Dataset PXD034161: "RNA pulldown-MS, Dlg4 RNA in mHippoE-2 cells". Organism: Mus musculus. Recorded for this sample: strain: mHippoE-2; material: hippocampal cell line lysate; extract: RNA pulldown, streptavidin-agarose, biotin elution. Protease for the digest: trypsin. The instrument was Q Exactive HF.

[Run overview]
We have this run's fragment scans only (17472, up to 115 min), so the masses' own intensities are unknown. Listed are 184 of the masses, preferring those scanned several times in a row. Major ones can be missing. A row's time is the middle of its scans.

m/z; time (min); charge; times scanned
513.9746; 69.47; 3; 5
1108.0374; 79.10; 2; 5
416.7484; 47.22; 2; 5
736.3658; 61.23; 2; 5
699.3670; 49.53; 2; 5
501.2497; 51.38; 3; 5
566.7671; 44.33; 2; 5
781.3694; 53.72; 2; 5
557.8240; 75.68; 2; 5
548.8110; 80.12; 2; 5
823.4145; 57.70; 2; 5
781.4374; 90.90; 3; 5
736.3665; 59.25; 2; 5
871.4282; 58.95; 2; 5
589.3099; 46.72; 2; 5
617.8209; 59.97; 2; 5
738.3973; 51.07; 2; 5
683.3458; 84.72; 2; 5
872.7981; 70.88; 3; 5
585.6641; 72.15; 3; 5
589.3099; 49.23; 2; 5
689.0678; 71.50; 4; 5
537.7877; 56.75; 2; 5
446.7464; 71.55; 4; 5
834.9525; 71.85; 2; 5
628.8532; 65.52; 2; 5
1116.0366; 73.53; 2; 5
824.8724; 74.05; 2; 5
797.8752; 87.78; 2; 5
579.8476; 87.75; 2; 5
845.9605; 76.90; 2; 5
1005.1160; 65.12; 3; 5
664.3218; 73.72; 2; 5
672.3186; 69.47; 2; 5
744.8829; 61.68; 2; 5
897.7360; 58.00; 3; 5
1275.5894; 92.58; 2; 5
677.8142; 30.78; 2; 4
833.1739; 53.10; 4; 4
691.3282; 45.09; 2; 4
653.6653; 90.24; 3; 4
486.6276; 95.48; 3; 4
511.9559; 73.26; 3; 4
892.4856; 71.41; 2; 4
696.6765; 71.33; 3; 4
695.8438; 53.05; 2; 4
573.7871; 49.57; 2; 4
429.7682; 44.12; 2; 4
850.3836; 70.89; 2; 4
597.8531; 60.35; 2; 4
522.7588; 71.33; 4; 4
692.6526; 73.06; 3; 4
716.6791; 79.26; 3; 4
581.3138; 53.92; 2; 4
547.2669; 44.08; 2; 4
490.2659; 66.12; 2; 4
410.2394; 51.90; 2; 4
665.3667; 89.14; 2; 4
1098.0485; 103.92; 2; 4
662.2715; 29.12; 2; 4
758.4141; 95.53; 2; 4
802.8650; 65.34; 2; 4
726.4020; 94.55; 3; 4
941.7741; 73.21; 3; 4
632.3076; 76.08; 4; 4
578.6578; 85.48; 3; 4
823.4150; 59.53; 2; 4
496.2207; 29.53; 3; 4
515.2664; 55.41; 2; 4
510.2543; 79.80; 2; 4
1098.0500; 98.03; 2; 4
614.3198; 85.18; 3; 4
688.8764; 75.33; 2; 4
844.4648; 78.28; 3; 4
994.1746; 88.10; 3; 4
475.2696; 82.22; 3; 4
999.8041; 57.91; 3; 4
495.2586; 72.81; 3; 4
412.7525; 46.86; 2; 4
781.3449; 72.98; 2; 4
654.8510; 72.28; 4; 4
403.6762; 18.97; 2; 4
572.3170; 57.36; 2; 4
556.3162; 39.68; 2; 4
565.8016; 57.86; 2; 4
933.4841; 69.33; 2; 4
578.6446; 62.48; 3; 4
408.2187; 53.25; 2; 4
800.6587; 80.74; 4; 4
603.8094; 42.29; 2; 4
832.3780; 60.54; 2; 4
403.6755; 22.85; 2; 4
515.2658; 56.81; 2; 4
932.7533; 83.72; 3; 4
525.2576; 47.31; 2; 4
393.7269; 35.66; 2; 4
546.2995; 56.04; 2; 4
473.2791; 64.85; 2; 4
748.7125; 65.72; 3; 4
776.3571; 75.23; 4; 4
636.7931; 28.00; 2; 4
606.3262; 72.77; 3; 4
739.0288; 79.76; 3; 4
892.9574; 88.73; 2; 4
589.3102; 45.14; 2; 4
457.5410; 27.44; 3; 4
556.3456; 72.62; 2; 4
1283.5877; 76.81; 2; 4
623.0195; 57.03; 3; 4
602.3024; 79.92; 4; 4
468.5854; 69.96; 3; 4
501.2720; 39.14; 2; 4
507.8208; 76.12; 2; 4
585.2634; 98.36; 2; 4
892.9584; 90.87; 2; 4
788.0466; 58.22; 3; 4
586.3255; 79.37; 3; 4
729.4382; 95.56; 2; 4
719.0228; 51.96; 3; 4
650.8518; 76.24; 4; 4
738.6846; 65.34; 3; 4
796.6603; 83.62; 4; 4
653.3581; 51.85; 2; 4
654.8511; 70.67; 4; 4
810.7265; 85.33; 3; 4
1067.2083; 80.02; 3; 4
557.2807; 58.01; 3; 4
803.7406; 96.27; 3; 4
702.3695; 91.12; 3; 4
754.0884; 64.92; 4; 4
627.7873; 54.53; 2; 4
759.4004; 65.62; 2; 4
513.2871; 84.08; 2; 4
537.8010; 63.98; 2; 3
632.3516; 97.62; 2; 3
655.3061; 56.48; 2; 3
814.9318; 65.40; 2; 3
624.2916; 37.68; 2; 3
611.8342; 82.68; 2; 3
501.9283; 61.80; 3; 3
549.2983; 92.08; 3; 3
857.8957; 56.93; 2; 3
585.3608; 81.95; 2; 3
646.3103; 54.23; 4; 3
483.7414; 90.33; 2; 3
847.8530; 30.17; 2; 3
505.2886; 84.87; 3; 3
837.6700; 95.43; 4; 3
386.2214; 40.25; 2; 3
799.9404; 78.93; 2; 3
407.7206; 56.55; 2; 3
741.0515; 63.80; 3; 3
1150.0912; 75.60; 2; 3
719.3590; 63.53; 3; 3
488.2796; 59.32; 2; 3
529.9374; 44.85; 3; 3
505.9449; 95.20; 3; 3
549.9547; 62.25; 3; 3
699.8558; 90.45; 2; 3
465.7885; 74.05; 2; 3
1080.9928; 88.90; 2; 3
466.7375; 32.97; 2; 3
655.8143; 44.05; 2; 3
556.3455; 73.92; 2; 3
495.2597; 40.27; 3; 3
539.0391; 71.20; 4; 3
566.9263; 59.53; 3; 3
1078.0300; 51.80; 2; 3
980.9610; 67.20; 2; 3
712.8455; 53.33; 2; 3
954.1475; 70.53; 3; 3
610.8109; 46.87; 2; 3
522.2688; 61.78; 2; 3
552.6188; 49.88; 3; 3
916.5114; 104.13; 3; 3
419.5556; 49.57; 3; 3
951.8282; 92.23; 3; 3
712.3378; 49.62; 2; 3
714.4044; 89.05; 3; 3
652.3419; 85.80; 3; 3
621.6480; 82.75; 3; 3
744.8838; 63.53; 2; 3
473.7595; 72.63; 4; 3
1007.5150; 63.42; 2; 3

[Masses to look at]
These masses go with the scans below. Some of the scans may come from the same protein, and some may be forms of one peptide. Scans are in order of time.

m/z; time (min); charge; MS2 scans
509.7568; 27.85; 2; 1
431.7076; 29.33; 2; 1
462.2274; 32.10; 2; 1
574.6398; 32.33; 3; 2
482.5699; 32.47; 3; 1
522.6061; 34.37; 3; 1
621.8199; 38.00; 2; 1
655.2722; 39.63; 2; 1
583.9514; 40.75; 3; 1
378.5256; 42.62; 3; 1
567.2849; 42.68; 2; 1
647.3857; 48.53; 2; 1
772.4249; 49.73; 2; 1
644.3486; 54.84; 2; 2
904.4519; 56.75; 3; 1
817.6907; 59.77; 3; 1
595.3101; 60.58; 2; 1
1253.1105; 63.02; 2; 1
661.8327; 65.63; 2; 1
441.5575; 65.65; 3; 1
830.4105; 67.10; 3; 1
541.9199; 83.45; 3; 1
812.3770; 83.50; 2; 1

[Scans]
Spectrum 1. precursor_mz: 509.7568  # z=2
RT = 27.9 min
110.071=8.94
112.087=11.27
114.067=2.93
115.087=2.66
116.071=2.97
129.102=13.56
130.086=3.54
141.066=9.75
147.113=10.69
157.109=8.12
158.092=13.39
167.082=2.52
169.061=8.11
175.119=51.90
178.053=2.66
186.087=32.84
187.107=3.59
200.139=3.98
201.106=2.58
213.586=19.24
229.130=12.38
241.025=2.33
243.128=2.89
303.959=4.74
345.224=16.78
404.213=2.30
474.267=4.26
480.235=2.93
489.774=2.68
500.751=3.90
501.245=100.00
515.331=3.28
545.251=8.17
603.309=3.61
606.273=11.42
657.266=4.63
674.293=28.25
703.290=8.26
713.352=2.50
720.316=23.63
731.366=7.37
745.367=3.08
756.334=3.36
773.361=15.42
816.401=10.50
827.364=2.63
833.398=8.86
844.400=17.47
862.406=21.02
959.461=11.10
Annotation: 112.087: R-NH3 immonium, 157.109: y1-H2O, 158.092: y1-NH3, 175.119: y1, 229.130: y2-NH3, 345.224: y3, 474.267: y4, 500.751: parent-H2O++, 501.245: parent-NH3++, 545.251: b4, 603.309: y5, 657.266: b5-NH3, 674.293: b5, 713.352: y6-H2O, 731.366: y6, 745.367: a6, 756.334: b6-NH3, 773.361: b6, 816.401: a7, 827.364: b7-NH3, 844.400: b7, 862.406: y7
Ranking:
1) RMQEEVAR (0.99)
Source protein: Plectin (Plec, Q9QXS1)

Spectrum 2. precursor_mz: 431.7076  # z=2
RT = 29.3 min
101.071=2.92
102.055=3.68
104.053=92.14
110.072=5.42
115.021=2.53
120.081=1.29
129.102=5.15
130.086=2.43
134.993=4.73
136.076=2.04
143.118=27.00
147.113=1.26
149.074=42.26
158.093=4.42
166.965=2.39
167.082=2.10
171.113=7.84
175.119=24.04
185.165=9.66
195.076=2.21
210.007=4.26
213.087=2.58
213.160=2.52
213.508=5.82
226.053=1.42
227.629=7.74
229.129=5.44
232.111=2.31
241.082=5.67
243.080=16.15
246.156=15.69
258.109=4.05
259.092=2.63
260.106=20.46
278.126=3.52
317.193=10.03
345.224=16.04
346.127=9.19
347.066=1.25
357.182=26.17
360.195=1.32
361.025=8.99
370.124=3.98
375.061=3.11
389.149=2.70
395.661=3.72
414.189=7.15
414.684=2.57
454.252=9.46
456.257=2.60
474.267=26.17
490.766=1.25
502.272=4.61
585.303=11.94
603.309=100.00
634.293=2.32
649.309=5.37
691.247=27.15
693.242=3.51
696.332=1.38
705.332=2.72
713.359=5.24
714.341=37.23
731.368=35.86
Against scan 1, the neutral mass is about 156.10 Da lighter. The peaks in common include that scan's y1, y3, y4, y5 and y6. Shifted by that mass: scan 1's b4 to 389.149 (b3 here).
Annotation: 101.071: Q immonium, 102.055: E immonium, 104.053: M immonium, 143.118: internal VA-CO, 158.093: y1-NH3, 171.113: internal VA, 175.119: y1, 229.129: y2-NH3, 232.111: a2, 241.082: internal EE-H2O, 243.080: b2-NH3, 246.156: y2, 258.109: internal QE, 259.092: internal EE, 260.106: b2, 345.224: y3, 357.182: y6-H2O++, 389.149: b3, 456.257: y4-H2O, 474.267: y4, 585.303: y5-H2O, 603.309: y5, 713.359: y6-H2O, 714.341: y6-NH3, 731.368: y6
Ranking:
1) MQEEVAR (0.99)
Source protein: Plectin (Plec, Q9QXS1)

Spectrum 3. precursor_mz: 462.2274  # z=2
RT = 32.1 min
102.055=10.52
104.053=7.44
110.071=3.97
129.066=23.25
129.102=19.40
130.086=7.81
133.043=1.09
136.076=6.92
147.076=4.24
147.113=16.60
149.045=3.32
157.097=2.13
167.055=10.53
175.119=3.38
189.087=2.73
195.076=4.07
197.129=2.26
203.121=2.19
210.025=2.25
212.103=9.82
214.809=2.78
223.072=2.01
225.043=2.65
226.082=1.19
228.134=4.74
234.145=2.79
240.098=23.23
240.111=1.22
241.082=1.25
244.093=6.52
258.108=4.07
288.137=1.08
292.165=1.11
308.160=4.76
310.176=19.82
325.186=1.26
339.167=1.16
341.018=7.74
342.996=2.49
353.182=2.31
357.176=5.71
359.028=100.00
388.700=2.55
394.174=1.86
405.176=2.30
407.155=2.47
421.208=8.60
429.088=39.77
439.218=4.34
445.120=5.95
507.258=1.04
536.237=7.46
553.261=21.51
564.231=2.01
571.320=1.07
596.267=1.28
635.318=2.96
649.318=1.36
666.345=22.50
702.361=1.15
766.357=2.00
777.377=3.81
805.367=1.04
Annotation: 102.055: a1, 129.102: y1-H2O, 130.086: y1-NH3, 136.076: Y immonium, 147.113: y1, 240.098: b2-H2O, 241.082: b2-NH3, 258.108: b2, 292.165: y2-H2O, 310.176: y2, 339.167: internal LNE-H2O, 353.182: b3-H2O, 357.176: internal LNE, 388.700: y6-H2O++, 407.155: internal NEY, 421.208: y3-H2O, 439.218: y3, 536.237: y4-NH3, 553.261: y4, 596.267: b5-H2O, 649.318: y5-NH3, 666.345: y5, 777.377: y6-NH3
Ranking:
1) EQLNEYK (0.99)
Source protein: Plectin (Plec, Q9QXS1)

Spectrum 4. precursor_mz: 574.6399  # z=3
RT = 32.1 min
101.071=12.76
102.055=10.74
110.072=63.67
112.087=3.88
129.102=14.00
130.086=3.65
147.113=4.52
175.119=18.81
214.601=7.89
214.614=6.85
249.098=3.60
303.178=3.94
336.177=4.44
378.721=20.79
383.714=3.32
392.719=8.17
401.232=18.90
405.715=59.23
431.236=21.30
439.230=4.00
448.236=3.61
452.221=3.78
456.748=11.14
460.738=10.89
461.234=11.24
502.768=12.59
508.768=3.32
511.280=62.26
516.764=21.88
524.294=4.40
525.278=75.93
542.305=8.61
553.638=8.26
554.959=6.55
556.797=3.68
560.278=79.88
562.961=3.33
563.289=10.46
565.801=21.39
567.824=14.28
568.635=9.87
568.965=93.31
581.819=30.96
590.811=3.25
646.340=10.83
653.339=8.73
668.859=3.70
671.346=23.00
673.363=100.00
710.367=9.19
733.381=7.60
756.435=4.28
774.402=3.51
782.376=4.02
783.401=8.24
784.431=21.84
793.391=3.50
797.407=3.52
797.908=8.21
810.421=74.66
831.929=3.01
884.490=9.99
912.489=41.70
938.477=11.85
Annotation: 101.071: Q immonium, 102.055: E immonium, 110.072: H immonium, 112.087: R-NH3 immonium, 175.119: y1, 303.178: y2, 336.177: b5++, 383.714: b6-H2O++, 392.719: b6++, 405.715: y6++, 431.236: y3, 448.236: b7-NH3++, 456.748: b7++, 460.738: y7-H2O++, 461.234: y7-NH3++, 516.764: b8-NH3++, 524.294: b4-H2O, 525.278: b8++, 542.305: b4, 560.278: y4, 568.635: parent-H2O+++, 568.965: parent-NH3+++, 581.819: b9++, 590.811: y9++, 646.340: b10++, 653.339: b5-H2O, 671.346: b5, 673.363: y5, 710.367: b11++, 756.435: a6, 774.402: b12++, 783.401: y12++, 784.431: b6, 793.391: y6-NH3, 810.421: y6, 884.490: a7, 912.489: b7, 938.477: y7
Ranking:
1) RKQEELQHLEQQR (0.99)
Source protein: Plectin (Plec, Q9QXS1)

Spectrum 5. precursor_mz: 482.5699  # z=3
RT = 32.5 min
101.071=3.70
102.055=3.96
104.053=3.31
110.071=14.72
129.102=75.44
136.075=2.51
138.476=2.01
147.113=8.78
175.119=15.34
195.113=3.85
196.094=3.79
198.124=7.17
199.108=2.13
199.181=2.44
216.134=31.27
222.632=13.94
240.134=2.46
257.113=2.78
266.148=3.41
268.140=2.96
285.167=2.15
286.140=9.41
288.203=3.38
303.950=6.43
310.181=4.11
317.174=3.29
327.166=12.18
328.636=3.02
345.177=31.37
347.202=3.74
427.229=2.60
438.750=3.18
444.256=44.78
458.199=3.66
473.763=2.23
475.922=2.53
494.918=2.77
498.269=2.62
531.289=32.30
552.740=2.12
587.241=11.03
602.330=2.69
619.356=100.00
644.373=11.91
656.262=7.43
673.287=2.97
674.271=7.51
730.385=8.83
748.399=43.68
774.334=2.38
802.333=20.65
Annotation: 101.071: Q immonium, 102.055: E immonium, 175.119: y1, 222.632: y4++, 266.148: y5++, 328.636: b6-H2O++, 347.202: y3, 427.229: y4-NH3, 444.256: y4, 458.199: b4, 531.289: y5, 587.241: b5, 644.373: y6, 656.262: b6-H2O, 674.271: b6, 774.334: a7, 802.333: b7
Ranking:
1) ARN[Deamidated]DESQLSPATR (0.95)
Source protein: Plectin (Plec, Q9QXS1)

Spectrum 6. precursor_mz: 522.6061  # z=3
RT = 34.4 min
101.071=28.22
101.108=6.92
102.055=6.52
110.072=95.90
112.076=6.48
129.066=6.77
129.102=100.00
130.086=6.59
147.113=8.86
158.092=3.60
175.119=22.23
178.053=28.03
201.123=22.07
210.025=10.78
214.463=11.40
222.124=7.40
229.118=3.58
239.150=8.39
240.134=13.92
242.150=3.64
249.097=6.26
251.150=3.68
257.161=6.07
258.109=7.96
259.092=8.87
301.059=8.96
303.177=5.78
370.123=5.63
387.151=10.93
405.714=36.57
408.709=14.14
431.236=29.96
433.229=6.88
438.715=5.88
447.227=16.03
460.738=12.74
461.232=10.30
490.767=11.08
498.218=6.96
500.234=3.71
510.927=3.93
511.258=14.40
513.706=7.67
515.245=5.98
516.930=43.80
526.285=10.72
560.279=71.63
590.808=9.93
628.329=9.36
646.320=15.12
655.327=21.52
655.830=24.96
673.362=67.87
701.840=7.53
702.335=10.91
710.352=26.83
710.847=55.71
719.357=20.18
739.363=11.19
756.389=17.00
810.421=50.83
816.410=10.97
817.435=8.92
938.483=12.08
Against scan 4, the neutral mass is about 156.10 Da lighter. Shared peaks include that scan's y2, y3, y4, y5, y6, y6++, y7 and y9++. Moved by the same mass, divided by the ion's charge: scan 4's b5 to 515.245 (b4 here), b6 to 628.329 (b5 here), b7 to 756.389 (b6 here), b8++ to 447.227 (b7++ here).
Annotation: 101.071: Q immonium, 101.108: a1, 102.055: E immonium, 110.072: H immonium, 158.092: y1-NH3, 175.119: y1, 239.150: b2-H2O, 240.134: b2-NH3, 242.150: internal LQ, 251.150: internal HL, 257.161: b2, 258.109: internal QE, 259.092: internal EE, 303.177: y2, 387.151: internal QEE, 405.714: y6++, 431.236: y3, 438.715: b7-NH3++, 447.227: b7++, 460.738: y7-H2O++, 461.232: y7-NH3++, 498.218: b4-NH3, 500.234: internal QEEL, 515.245: b4, 516.930: parent-NH3+++, 526.285: y8++, 560.279: y4, 590.808: y9++, 628.329: b5, 646.320: y10-H2O++, 655.327: y10++, 655.830: y10++ iso1, 673.362: y5, 710.352: y11-H2O++, 710.847: y11-NH3++, 719.357: y11++, 739.363: b6-NH3, 756.389: b6, 810.421: y6, 938.483: y7
Ranking:
1) KQEELQHLEQQR (0.99)
Source protein: Plectin (Plec, Q9QXS1)

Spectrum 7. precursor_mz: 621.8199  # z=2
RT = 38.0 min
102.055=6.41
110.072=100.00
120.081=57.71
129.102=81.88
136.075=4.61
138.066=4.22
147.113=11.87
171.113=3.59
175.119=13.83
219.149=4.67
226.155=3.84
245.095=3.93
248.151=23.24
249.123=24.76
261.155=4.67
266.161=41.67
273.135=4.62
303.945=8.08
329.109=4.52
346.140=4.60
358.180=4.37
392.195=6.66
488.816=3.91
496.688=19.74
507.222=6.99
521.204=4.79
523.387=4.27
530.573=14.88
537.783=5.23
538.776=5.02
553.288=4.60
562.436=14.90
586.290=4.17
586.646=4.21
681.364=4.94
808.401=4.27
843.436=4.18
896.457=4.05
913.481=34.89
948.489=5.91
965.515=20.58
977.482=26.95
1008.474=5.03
Annotation: 110.072: H immonium, 129.102: y1-H2O, 147.113: y1, 248.151: b2-H2O, 261.155: y2, 266.161: b2, 358.180: internal PM[Oxidation]L, 392.195: y3, 507.222: y4, 553.288: y9++, 586.290: internal PM[Oxidation]LID, 913.481: y8-CH4SO, 977.482: y8
Ranking:
1) HKPM[Oxidation]LIDMNK (0.99)
Source protein: Plectin (Plec, Q9QXS1)

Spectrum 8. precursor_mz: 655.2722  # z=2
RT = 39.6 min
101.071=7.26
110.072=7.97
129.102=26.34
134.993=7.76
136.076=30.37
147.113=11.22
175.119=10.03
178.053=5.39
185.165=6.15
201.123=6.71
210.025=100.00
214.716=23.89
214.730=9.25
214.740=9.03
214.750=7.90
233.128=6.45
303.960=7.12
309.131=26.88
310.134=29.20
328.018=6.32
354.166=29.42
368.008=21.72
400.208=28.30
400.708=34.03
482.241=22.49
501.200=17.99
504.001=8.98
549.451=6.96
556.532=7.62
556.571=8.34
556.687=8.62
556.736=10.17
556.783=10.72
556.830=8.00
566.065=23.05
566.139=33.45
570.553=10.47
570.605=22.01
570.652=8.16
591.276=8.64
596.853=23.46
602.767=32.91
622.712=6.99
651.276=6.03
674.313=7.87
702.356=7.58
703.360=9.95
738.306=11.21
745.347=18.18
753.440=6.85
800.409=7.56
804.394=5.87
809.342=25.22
Annotation: 101.071: Q immonium, 175.119: y1, 354.166: b3, 501.200: b4, 651.276: y5, 674.313: y6-CH4SO, 738.306: y6, 745.347: y7-CH4SO, 809.342: y7
Ranking:
1) [Gln->pyro-Glu]-QELM[Oxidation]ASM[Oxidation]EEAR (0.90)
Source protein: Plectin (Plec, Q9QXS1)

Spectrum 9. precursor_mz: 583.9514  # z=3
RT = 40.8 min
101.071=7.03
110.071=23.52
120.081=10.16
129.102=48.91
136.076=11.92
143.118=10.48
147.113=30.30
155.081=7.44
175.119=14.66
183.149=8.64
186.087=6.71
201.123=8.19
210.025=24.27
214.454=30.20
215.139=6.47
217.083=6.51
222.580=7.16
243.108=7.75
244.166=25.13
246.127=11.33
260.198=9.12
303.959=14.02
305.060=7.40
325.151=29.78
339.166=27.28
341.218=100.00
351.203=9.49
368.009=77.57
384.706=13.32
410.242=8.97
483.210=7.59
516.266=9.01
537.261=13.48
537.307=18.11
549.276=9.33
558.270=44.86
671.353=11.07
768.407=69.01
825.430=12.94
Annotation: 101.071: Q immonium, 110.071: H immonium, 129.102: y1-H2O, 147.113: y1, 155.081: internal GP, 186.087: internal QG, 244.166: y2, 341.218: y3, 384.706: y7++, 483.210: b9-NH3++, 549.276: b5, 558.270: y5, 671.353: y6, 768.407: y7, 825.430: y8
Ranking:
1) SPHVQTM[Oxidation]QGPLGC[Carbamidomethyl]PPK (0.99)
Source protein: Plectin (Plec, Q9QXS1)

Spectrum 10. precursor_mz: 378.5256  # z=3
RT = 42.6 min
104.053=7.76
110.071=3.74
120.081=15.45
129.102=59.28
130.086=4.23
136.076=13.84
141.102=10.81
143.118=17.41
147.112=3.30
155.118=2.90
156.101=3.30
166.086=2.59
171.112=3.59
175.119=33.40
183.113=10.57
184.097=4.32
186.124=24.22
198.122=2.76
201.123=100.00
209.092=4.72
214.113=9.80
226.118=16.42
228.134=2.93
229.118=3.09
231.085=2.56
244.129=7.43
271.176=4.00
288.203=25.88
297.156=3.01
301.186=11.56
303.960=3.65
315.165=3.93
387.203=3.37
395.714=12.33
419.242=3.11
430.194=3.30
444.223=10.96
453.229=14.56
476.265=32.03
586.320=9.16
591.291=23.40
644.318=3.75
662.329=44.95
Annotation: 104.053: M immonium, 175.119: y1, 201.123: a2, 229.118: b2, 244.129: internal DK, 271.176: y2-NH3, 288.203: y2, 315.165: internal DKA, 387.203: y7-NH3++, 395.714: y7++, 419.242: y3, 430.194: internal DKAD, 444.223: y8-H2O++, 453.229: y8++, 476.265: y4, 591.291: y5, 644.318: y6-H2O, 662.329: y6
Ranking:
1) DLDKADGMIR (0.99)
Source protein: Plectin (Plec, Q9QXS1)

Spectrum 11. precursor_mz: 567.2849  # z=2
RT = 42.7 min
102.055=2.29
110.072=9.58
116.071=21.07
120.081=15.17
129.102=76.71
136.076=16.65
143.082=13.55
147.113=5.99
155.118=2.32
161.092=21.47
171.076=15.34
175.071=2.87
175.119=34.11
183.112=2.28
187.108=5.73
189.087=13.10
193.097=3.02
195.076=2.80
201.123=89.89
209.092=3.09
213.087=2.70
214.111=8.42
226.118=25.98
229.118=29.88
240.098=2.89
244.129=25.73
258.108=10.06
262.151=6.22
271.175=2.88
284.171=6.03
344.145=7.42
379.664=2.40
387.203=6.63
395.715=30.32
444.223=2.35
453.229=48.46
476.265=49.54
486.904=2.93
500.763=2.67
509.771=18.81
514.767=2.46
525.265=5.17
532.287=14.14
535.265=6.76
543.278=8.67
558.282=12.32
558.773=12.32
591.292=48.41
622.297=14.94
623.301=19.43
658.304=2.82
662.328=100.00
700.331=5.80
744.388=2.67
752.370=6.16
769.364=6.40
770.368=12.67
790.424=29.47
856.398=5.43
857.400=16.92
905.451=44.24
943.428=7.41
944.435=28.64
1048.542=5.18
Same neutral mass as scan 10, in a different charge state and at about the same time. Recurring here: scan 10's b2, y1, y4, y5, y6, y7++ and y8++.
Annotation: 175.119: y1, 201.123: a2, 229.118: b2, 244.129: internal DK, 271.175: y2-NH3, 344.145: b3, 387.203: y7-NH3++, 395.715: y7++, 444.223: y8-H2O++, 453.229: y8++, 476.265: y4, 500.763: y9-H2O++, 509.771: y9++, 525.265: b5-H2O, 543.278: b5, 558.282: parent-H2O++, 558.773: parent-NH3++, 591.292: y5, 658.304: b6, 662.328: y6, 790.424: y7, 905.451: y8
Ranking:
1) DLDKADGMIR (0.99)
Source protein: Plectin (Plec, Q9QXS1)

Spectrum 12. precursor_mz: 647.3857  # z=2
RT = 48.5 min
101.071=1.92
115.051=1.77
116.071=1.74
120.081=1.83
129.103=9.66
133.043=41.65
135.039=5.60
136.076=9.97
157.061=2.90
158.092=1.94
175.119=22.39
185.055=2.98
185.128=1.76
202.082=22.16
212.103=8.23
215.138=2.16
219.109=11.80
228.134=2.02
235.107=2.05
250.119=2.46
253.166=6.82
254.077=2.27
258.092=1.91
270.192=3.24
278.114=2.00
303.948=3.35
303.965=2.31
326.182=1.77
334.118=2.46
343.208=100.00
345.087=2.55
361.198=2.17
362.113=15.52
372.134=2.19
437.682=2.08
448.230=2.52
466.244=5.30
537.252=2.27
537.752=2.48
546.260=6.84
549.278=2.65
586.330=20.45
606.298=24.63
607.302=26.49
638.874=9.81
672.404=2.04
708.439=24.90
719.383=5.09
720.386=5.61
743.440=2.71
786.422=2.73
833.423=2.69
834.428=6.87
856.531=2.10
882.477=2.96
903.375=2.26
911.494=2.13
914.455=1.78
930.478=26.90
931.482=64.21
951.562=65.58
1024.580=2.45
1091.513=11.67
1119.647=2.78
Annotation: 158.092: y1-NH3, 175.119: y1, 253.166: b2-NH3, 270.192: b2, 326.182: y3-NH3, 343.208: y3, 586.330: y5, 638.874: parent-NH3++, 708.439: b6, 911.494: y8, 951.562: b8, 1024.580: y9, 1119.647: b10
Ranking:
1) LRLPLDKDPAR (0.99)
Source protein: Plectin (Plec, Q9QXS1)
Likely co-fragmented peptide: SNC[Carbamidomethyl]PNIGTSWR [z=2] - 202.082: b2, 361.198: y2, 362.113: b3, 448.230: y3, 549.278: y4, 606.298: y5, 719.383: y6, 833.423: y7, 930.478: y8

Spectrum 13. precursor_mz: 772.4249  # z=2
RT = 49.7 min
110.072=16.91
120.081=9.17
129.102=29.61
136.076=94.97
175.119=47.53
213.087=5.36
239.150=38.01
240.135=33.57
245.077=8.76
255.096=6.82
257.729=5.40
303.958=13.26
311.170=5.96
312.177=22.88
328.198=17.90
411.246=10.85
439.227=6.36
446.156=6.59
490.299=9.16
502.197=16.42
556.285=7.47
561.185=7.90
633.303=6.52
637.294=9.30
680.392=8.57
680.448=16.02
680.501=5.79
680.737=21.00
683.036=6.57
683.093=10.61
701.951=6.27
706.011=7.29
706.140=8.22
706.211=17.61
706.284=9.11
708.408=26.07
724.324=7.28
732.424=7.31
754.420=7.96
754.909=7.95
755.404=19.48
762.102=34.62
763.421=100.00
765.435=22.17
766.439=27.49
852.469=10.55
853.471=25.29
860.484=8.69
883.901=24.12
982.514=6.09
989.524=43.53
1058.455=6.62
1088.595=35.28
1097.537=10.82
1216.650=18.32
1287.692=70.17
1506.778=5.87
Annotation: 175.119: y1, 239.150: b2-H2O, 240.135: b2-NH3, 311.170: b3-NH3, 328.198: b3, 439.227: b4-NH3, 490.299: y4, 732.424: y6, 763.421: parent-H2O++, 860.484: y7, 989.524: y8, 1088.595: y9, 1216.650: y10, 1287.692: y11
Ranking:
1) QKAQVEQELTTLR (0.99)
Source protein: Plectin (Plec, Q9QXS1)

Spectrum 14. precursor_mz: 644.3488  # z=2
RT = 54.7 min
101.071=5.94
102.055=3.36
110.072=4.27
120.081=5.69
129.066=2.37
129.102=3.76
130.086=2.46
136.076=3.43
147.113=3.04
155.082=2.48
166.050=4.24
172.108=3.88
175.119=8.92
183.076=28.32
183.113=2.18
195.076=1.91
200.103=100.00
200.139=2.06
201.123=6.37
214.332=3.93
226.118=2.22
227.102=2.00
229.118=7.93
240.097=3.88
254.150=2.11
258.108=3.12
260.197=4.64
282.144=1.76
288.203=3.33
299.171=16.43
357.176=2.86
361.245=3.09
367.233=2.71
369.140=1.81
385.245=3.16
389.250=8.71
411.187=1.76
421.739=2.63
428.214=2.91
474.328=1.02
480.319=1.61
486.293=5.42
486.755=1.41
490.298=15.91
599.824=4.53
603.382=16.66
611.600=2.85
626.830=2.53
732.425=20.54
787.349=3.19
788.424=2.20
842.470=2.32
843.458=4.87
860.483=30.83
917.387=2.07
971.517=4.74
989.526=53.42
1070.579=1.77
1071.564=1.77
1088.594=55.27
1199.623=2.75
Compared with scan 13, the neutral mass is about 256.15 Da lighter. Recurring here: that scan's y1, y4, y6, y7, y8 and y9.
Annotation: 101.071: Q immonium, 102.055: E immonium, 172.108: a2, 175.119: y1, 183.076: b2-NH3, 200.103: b2, 201.123: internal VE-CO, 229.118: internal VE, 240.097: internal EQ-H2O, 258.108: internal EQ, 282.144: b3-NH3, 288.203: y2, 299.171: b3, 357.176: internal QVE, 389.250: y3, 411.187: b4-NH3, 421.739: y7-H2O++, 428.214: b4, 486.755: y8-NH3++, 490.298: y4, 599.824: y10-H2O++, 603.382: y5, 732.425: y6, 842.470: y7-H2O, 843.458: y7-NH3, 860.483: y7, 971.517: y8-H2O, 989.526: y8, 1070.579: y9-H2O, 1071.564: y9-NH3, 1088.594: y9, 1199.623: y10-NH3
Ranking:
1) AQVEQELTTLR (0.99)
Source protein: Plectin (Plec, Q9QXS1)

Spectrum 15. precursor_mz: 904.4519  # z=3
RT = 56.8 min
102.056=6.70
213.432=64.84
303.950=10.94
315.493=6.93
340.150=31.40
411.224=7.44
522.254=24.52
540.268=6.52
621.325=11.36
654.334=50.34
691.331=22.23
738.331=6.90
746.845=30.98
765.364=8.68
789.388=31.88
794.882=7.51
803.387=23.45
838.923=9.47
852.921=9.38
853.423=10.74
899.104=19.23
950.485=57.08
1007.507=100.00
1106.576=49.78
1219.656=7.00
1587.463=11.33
Annotation: 102.056: E immonium, 340.150: b3, 522.254: b5-H2O, 540.268: b5, 621.325: b6-H2O, 654.334: y5, 738.331: b13-NH3++, 746.845: b13++, 765.364: y6-NH3, 803.387: b14++, 852.921: b15++, 853.423: y7, 950.485: y8, 1007.507: y9, 1106.576: y10, 1219.656: y11
Ranking:
1) [Gln->pyro-Glu]-QVEVTVHKGDQC[Carbamidomethyl]QLVGPAQPSHWK (0.90)
Source protein: Plectin (Plec, Q9QXS1)

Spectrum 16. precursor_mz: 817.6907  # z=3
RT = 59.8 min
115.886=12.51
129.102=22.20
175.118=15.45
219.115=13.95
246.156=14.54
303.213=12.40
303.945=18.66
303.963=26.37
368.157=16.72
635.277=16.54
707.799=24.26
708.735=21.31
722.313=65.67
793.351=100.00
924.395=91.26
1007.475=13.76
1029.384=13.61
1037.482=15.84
Annotation: 175.118: y1, 246.156: y2, 368.157: b3, 635.277: y5, 707.799: b11++, 722.313: y6, 793.351: y7, 924.395: y8, 1029.384: b8, 1037.482: y9
Ranking:
1) [Gln->pyro-Glu]-QQQQM[Oxidation]EQEKQELMASMEEAR (0.90)
Source protein: Plectin (Plec, Q9QXS1)

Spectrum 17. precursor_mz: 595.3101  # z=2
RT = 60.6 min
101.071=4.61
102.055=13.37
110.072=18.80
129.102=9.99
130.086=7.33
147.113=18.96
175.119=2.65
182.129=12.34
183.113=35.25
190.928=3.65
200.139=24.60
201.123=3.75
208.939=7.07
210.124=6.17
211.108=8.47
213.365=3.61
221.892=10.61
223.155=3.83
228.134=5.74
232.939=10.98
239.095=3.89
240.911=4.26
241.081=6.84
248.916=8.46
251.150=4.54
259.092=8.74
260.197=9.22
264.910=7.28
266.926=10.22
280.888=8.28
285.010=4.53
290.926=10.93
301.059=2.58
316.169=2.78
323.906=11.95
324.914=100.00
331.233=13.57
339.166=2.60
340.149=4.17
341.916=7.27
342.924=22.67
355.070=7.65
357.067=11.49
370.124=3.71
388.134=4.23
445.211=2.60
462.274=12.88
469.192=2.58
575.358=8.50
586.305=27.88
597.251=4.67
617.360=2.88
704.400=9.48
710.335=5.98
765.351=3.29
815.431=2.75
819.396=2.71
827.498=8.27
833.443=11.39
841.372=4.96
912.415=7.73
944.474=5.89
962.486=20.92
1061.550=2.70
Annotation: 101.071: a1, 102.055: E immonium, 129.102: y1-H2O, 130.086: y1-NH3, 147.113: y1, 200.139: a2, 210.124: b2-H2O, 211.108: b2-NH3, 228.134: b2, 260.197: y2, 316.169: internal IMA, 331.233: y3, 339.166: b3-H2O, 340.149: b3-NH3, 370.124: internal EEE-H2O, 388.134: internal EEE, 445.211: internal EIMA, 462.274: y4, 469.192: b4-NH3, 575.358: y5, 586.305: parent-H2O++, 597.251: b5-H2O, 704.400: y6, 710.335: b6-H2O, 815.431: y7-H2O, 833.443: y7, 841.372: b7-H2O, 912.415: b8-H2O, 944.474: y8-H2O, 962.486: y8, 1061.550: y9
Ranking:
1) QVEEEIMALK (0.99)
Source protein: Plectin (Plec, Q9QXS1)

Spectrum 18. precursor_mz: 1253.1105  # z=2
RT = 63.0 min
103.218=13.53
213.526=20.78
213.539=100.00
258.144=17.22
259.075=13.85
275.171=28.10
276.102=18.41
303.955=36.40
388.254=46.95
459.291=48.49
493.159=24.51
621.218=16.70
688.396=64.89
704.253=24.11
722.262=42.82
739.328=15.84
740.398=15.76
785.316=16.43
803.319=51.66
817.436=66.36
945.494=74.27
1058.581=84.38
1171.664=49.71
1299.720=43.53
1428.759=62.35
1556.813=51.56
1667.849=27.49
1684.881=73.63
Annotation: 258.144: y2-NH3, 275.171: y2, 276.102: internal M[Oxidation]Q, 388.254: y3, 459.291: y4, 493.159: b4, 621.218: b5, 688.396: y6, 704.253: b6-H2O, 722.262: b6, 803.319: b7-H2O, 817.436: y7, 945.494: y8, 1058.581: y9, 1171.664: y10, 1299.720: y11, 1428.759: y12, 1556.813: y13, 1667.849: y14-NH3, 1684.881: y14
Ranking:
1) SEEM[Oxidation]QTVQQEQILQETQALQK (0.99)
Source protein: Plectin (Plec, Q9QXS1)

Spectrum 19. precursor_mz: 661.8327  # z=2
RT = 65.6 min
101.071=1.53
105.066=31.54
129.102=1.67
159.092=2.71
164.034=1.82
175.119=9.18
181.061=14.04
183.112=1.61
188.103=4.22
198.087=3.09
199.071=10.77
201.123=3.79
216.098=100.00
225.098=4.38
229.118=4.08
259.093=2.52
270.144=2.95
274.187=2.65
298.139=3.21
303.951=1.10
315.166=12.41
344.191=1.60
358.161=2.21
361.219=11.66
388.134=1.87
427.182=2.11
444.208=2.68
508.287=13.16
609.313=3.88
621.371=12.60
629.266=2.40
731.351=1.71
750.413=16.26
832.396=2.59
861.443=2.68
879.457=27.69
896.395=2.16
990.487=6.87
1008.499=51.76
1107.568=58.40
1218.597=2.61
Annotation: 101.071: Q immonium, 175.119: y1, 188.103: a2, 198.087: b2-H2O, 199.071: b2-NH3, 201.123: internal VE-CO, 216.098: b2, 229.118: internal VE, 259.093: internal EE, 274.187: y2, 298.139: b3-NH3, 315.166: b3, 344.191: y3-NH3, 358.161: internal VEE, 361.219: y3, 388.134: internal EEE, 427.182: b4-NH3, 444.208: b4, 508.287: y4, 609.313: y10-H2O++, 621.371: y5, 750.413: y6, 861.443: y7-H2O, 879.457: y7, 990.487: y8-H2O, 1008.499: y8, 1107.568: y9, 1218.597: y10-NH3
Ranking:
1) SQVEEELFSVR (0.99)
Source protein: Plectin (Plec, Q9QXS1)

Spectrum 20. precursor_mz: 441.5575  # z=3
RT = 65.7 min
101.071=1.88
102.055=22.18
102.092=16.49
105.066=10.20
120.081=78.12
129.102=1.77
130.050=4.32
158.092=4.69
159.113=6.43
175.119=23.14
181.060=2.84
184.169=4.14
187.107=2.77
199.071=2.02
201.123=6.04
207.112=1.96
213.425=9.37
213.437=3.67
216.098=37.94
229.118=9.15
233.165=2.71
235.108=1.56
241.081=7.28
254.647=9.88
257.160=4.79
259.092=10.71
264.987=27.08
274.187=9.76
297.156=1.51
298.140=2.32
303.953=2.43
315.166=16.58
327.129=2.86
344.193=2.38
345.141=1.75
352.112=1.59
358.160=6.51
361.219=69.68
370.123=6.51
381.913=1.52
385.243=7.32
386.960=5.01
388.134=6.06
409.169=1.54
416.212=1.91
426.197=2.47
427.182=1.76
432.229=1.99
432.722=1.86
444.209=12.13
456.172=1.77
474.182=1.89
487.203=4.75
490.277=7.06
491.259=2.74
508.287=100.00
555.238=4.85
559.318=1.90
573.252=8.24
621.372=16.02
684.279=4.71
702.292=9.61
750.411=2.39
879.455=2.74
The same neutral mass as scan 19, at another charge and at about the same time. The peaks in common include that scan's b4, y1, y2, y3, y4, y5, y6 and y7.
Annotation: 101.071: Q immonium, 102.055: E immonium, 120.081: F immonium, 158.092: y1-NH3, 159.113: internal SV-CO, 175.119: y1, 187.107: internal SV, 199.071: b2-NH3, 201.123: internal VE-CO, 207.112: internal FS-CO, 216.098: b2, 229.118: internal VE, 235.108: internal FS, 241.081: internal EE-H2O, 254.647: y4++, 257.160: y2-NH3, 259.092: internal EE, 274.187: y2, 297.156: b3-H2O, 298.140: b3-NH3, 315.166: b3, 344.193: y3-NH3, 358.160: internal VEE, 361.219: y3, 370.123: internal EEE-H2O, 388.134: internal EEE, 416.212: a4, 426.197: b4-H2O, 427.182: b4-NH3, 444.209: b4, 487.203: internal VEEE, 490.277: y4-H2O, 491.259: y4-NH3, 508.287: y4, 555.238: b5-H2O, 573.252: b5, 621.372: y5, 684.279: b6-H2O, 702.292: b6, 750.411: y6, 879.455: y7
Ranking:
1) SQVEEELFSVR (0.99)
Source protein: Plectin (Plec, Q9QXS1)

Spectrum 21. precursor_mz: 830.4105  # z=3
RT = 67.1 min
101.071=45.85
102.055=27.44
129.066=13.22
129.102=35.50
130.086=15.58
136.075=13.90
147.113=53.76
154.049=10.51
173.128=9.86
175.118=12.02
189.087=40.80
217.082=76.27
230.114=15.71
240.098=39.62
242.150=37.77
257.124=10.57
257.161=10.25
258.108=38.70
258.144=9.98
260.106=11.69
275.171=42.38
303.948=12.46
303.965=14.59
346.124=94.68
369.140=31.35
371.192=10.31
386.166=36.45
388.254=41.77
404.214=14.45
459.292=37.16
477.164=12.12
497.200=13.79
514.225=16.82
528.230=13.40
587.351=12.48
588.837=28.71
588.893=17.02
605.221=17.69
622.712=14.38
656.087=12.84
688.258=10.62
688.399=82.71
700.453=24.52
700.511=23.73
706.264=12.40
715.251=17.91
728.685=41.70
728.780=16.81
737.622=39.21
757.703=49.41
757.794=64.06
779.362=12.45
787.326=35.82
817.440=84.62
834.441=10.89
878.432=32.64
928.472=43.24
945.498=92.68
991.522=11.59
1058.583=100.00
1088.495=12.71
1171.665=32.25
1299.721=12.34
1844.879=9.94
Against scan 18, this peptide measures about 16.00 Da lighter. Shared peaks include scan 18's y3, y4, y6, y7, y8, y9, y10 and y11. Moved by the same mass: that scan's b4 to 477.164, b5 to 605.221, b6 to 706.264.
Annotation: 101.071: Q immonium, 102.055: E immonium, 129.102: y1-H2O, 130.086: y1-NH3, 147.113: y1, 189.087: a2, 217.082: b2, 230.114: internal QT, 240.098: internal QE-H2O, 242.150: internal QI, 257.124: internal QQ, 257.161: y2-H2O, 258.108: internal QE, 258.144: y2-NH3, 260.106: internal MQ, 275.171: y2, 346.124: b3, 371.192: internal EQI, 386.166: internal QQE, 388.254: y3, 459.292: y4, 477.164: b4, 514.225: internal QQEQ, 587.351: y5, 605.221: b5, 688.258: b6-H2O, 688.399: y6, 706.264: b6, 787.326: b7-H2O, 817.440: y7, 928.472: y8-NH3, 945.498: y8, 1058.583: y9, 1171.665: y10, 1299.721: y11
Ranking:
1) SEEMQTVQQEQILQETQALQK (0.99)
Source protein: Plectin (Plec, Q9QXS1)

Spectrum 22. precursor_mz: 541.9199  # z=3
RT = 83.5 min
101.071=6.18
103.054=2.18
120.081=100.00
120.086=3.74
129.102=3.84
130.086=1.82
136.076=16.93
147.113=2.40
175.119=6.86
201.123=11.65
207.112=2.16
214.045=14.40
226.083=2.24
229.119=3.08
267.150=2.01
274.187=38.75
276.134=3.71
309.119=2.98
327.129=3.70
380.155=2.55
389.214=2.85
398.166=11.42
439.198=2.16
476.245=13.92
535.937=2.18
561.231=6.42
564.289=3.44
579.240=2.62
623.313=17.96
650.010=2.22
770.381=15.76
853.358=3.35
Annotation: 101.071: Q immonium, 120.081: F immonium, 136.076: Y immonium, 175.119: y1, 226.083: b2-H2O, 274.187: y2, 276.134: internal FQ, 327.129: b3-H2O, 389.214: y3, 398.166: b4-H2O, 439.198: internal YFQ, 476.245: y4, 561.231: b5-H2O, 579.240: b5, 623.313: y5, 770.381: y6
Ranking:
1) ENTAYFQFFSDVR (0.99)
Source protein: Plectin (Plec, Q9QXS1)

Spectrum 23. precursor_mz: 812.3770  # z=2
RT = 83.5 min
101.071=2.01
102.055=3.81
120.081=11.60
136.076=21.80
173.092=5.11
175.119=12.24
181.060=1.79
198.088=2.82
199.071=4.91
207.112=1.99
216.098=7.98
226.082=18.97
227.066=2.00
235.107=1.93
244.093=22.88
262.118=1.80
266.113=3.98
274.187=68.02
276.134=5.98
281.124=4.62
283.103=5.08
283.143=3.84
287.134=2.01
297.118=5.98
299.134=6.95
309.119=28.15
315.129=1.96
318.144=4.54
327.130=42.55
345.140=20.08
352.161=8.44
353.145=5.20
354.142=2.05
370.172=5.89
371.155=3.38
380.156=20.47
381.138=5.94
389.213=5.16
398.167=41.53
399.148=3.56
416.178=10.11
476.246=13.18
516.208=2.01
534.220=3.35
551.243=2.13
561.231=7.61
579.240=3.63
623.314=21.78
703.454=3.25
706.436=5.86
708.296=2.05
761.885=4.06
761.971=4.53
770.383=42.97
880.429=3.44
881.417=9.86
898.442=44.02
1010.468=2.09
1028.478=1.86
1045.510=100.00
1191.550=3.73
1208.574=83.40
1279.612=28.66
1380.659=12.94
The same neutral mass as scan 22, in a different charge state and at about the same time. The peaks in common include that scan's b5, y1, y2, y3, y4, y5 and y6.
Annotation: 101.071: Q immonium, 102.055: a1, 120.081: F immonium, 136.076: Y immonium, 173.092: internal TA, 175.119: y1, 207.112: internal AY-CO, 216.098: a2, 226.082: b2-H2O, 227.066: b2-NH3, 235.107: internal AY, 244.093: b2, 274.187: y2, 276.134: internal FQ, 287.134: internal NTA, 327.130: b3-H2O, 345.140: b3, 389.213: y3, 398.167: b4-H2O, 399.148: b4-NH3, 416.178: b4, 476.246: y4, 551.243: a5, 561.231: b5-H2O, 579.240: b5, 623.314: y5, 708.296: b6-H2O, 770.383: y6, 880.429: y7-H2O, 881.417: y7-NH3, 898.442: y7, 1028.478: y8-NH3, 1045.510: y8, 1191.550: y9-NH3, 1208.574: y9, 1279.612: y10, 1380.659: y11
Ranking:
1) ENTAYFQFFSDVR (0.99)
Source protein: Plectin (Plec, Q9QXS1)

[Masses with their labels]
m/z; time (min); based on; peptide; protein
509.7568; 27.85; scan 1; RMQEEVAR; Plec
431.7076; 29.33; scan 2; MQEEVAR; Plec
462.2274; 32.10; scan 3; EQLNEYK; Plec
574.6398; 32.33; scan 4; RKQEELQHLEQQR; Plec
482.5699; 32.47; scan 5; ARN[Deamidated]DESQLSPATR; Plec
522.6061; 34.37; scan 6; KQEELQHLEQQR; Plec
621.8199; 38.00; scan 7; HKPM[Oxidation]LIDMNK; Plec
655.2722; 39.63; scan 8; [Gln->pyro-Glu]-QELM[Oxidation]ASM[Oxidation]EEAR; Plec
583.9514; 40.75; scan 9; SPHVQTM[Oxidation]QGPLGC[Carbamidomethyl]PPK; Plec
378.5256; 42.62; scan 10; DLDKADGMIR; Plec
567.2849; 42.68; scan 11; DLDKADGMIR; Plec
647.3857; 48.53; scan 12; LRLPLDKDPAR; Plec
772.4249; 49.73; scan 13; QKAQVEQELTTLR; Plec
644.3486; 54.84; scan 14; AQVEQELTTLR; Plec
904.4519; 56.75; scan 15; [Gln->pyro-Glu]-QVEVTVHKGDQC[Carbamidomethyl]QLVGPAQPSHWK; Plec
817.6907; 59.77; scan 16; [Gln->pyro-Glu]-QQQQM[Oxidation]EQEKQELMASMEEAR; Plec
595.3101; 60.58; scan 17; QVEEEIMALK; Plec
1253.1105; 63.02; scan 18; SEEM[Oxidation]QTVQQEQILQETQALQK; Plec
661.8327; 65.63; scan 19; SQVEEELFSVR; Plec
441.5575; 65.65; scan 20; SQVEEELFSVR; Plec
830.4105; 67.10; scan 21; SEEMQTVQQEQILQETQALQK; Plec
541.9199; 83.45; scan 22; ENTAYFQFFSDVR; Plec
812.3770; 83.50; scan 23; ENTAYFQFFSDVR; Plec

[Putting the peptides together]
- Scans 1, 2, 3, 4, 5, 6, 7, 8, 9, 10, 11, 12, 13, 14, 15, 16, 17, 18, 19, 20, 21, 22 and 23: 19 peptides of Plectin (Plec, Q9QXS1). These scans cover residues 114-129, 348-357, 589-598, 720-732, 865-877, 917-923, 962-985, 1152-1162, 1541-1548, 2067-2076, 2325-2337, 2369-2379, 2618-2638, 2682-2701 and 2713-2725 of its 4691 residues.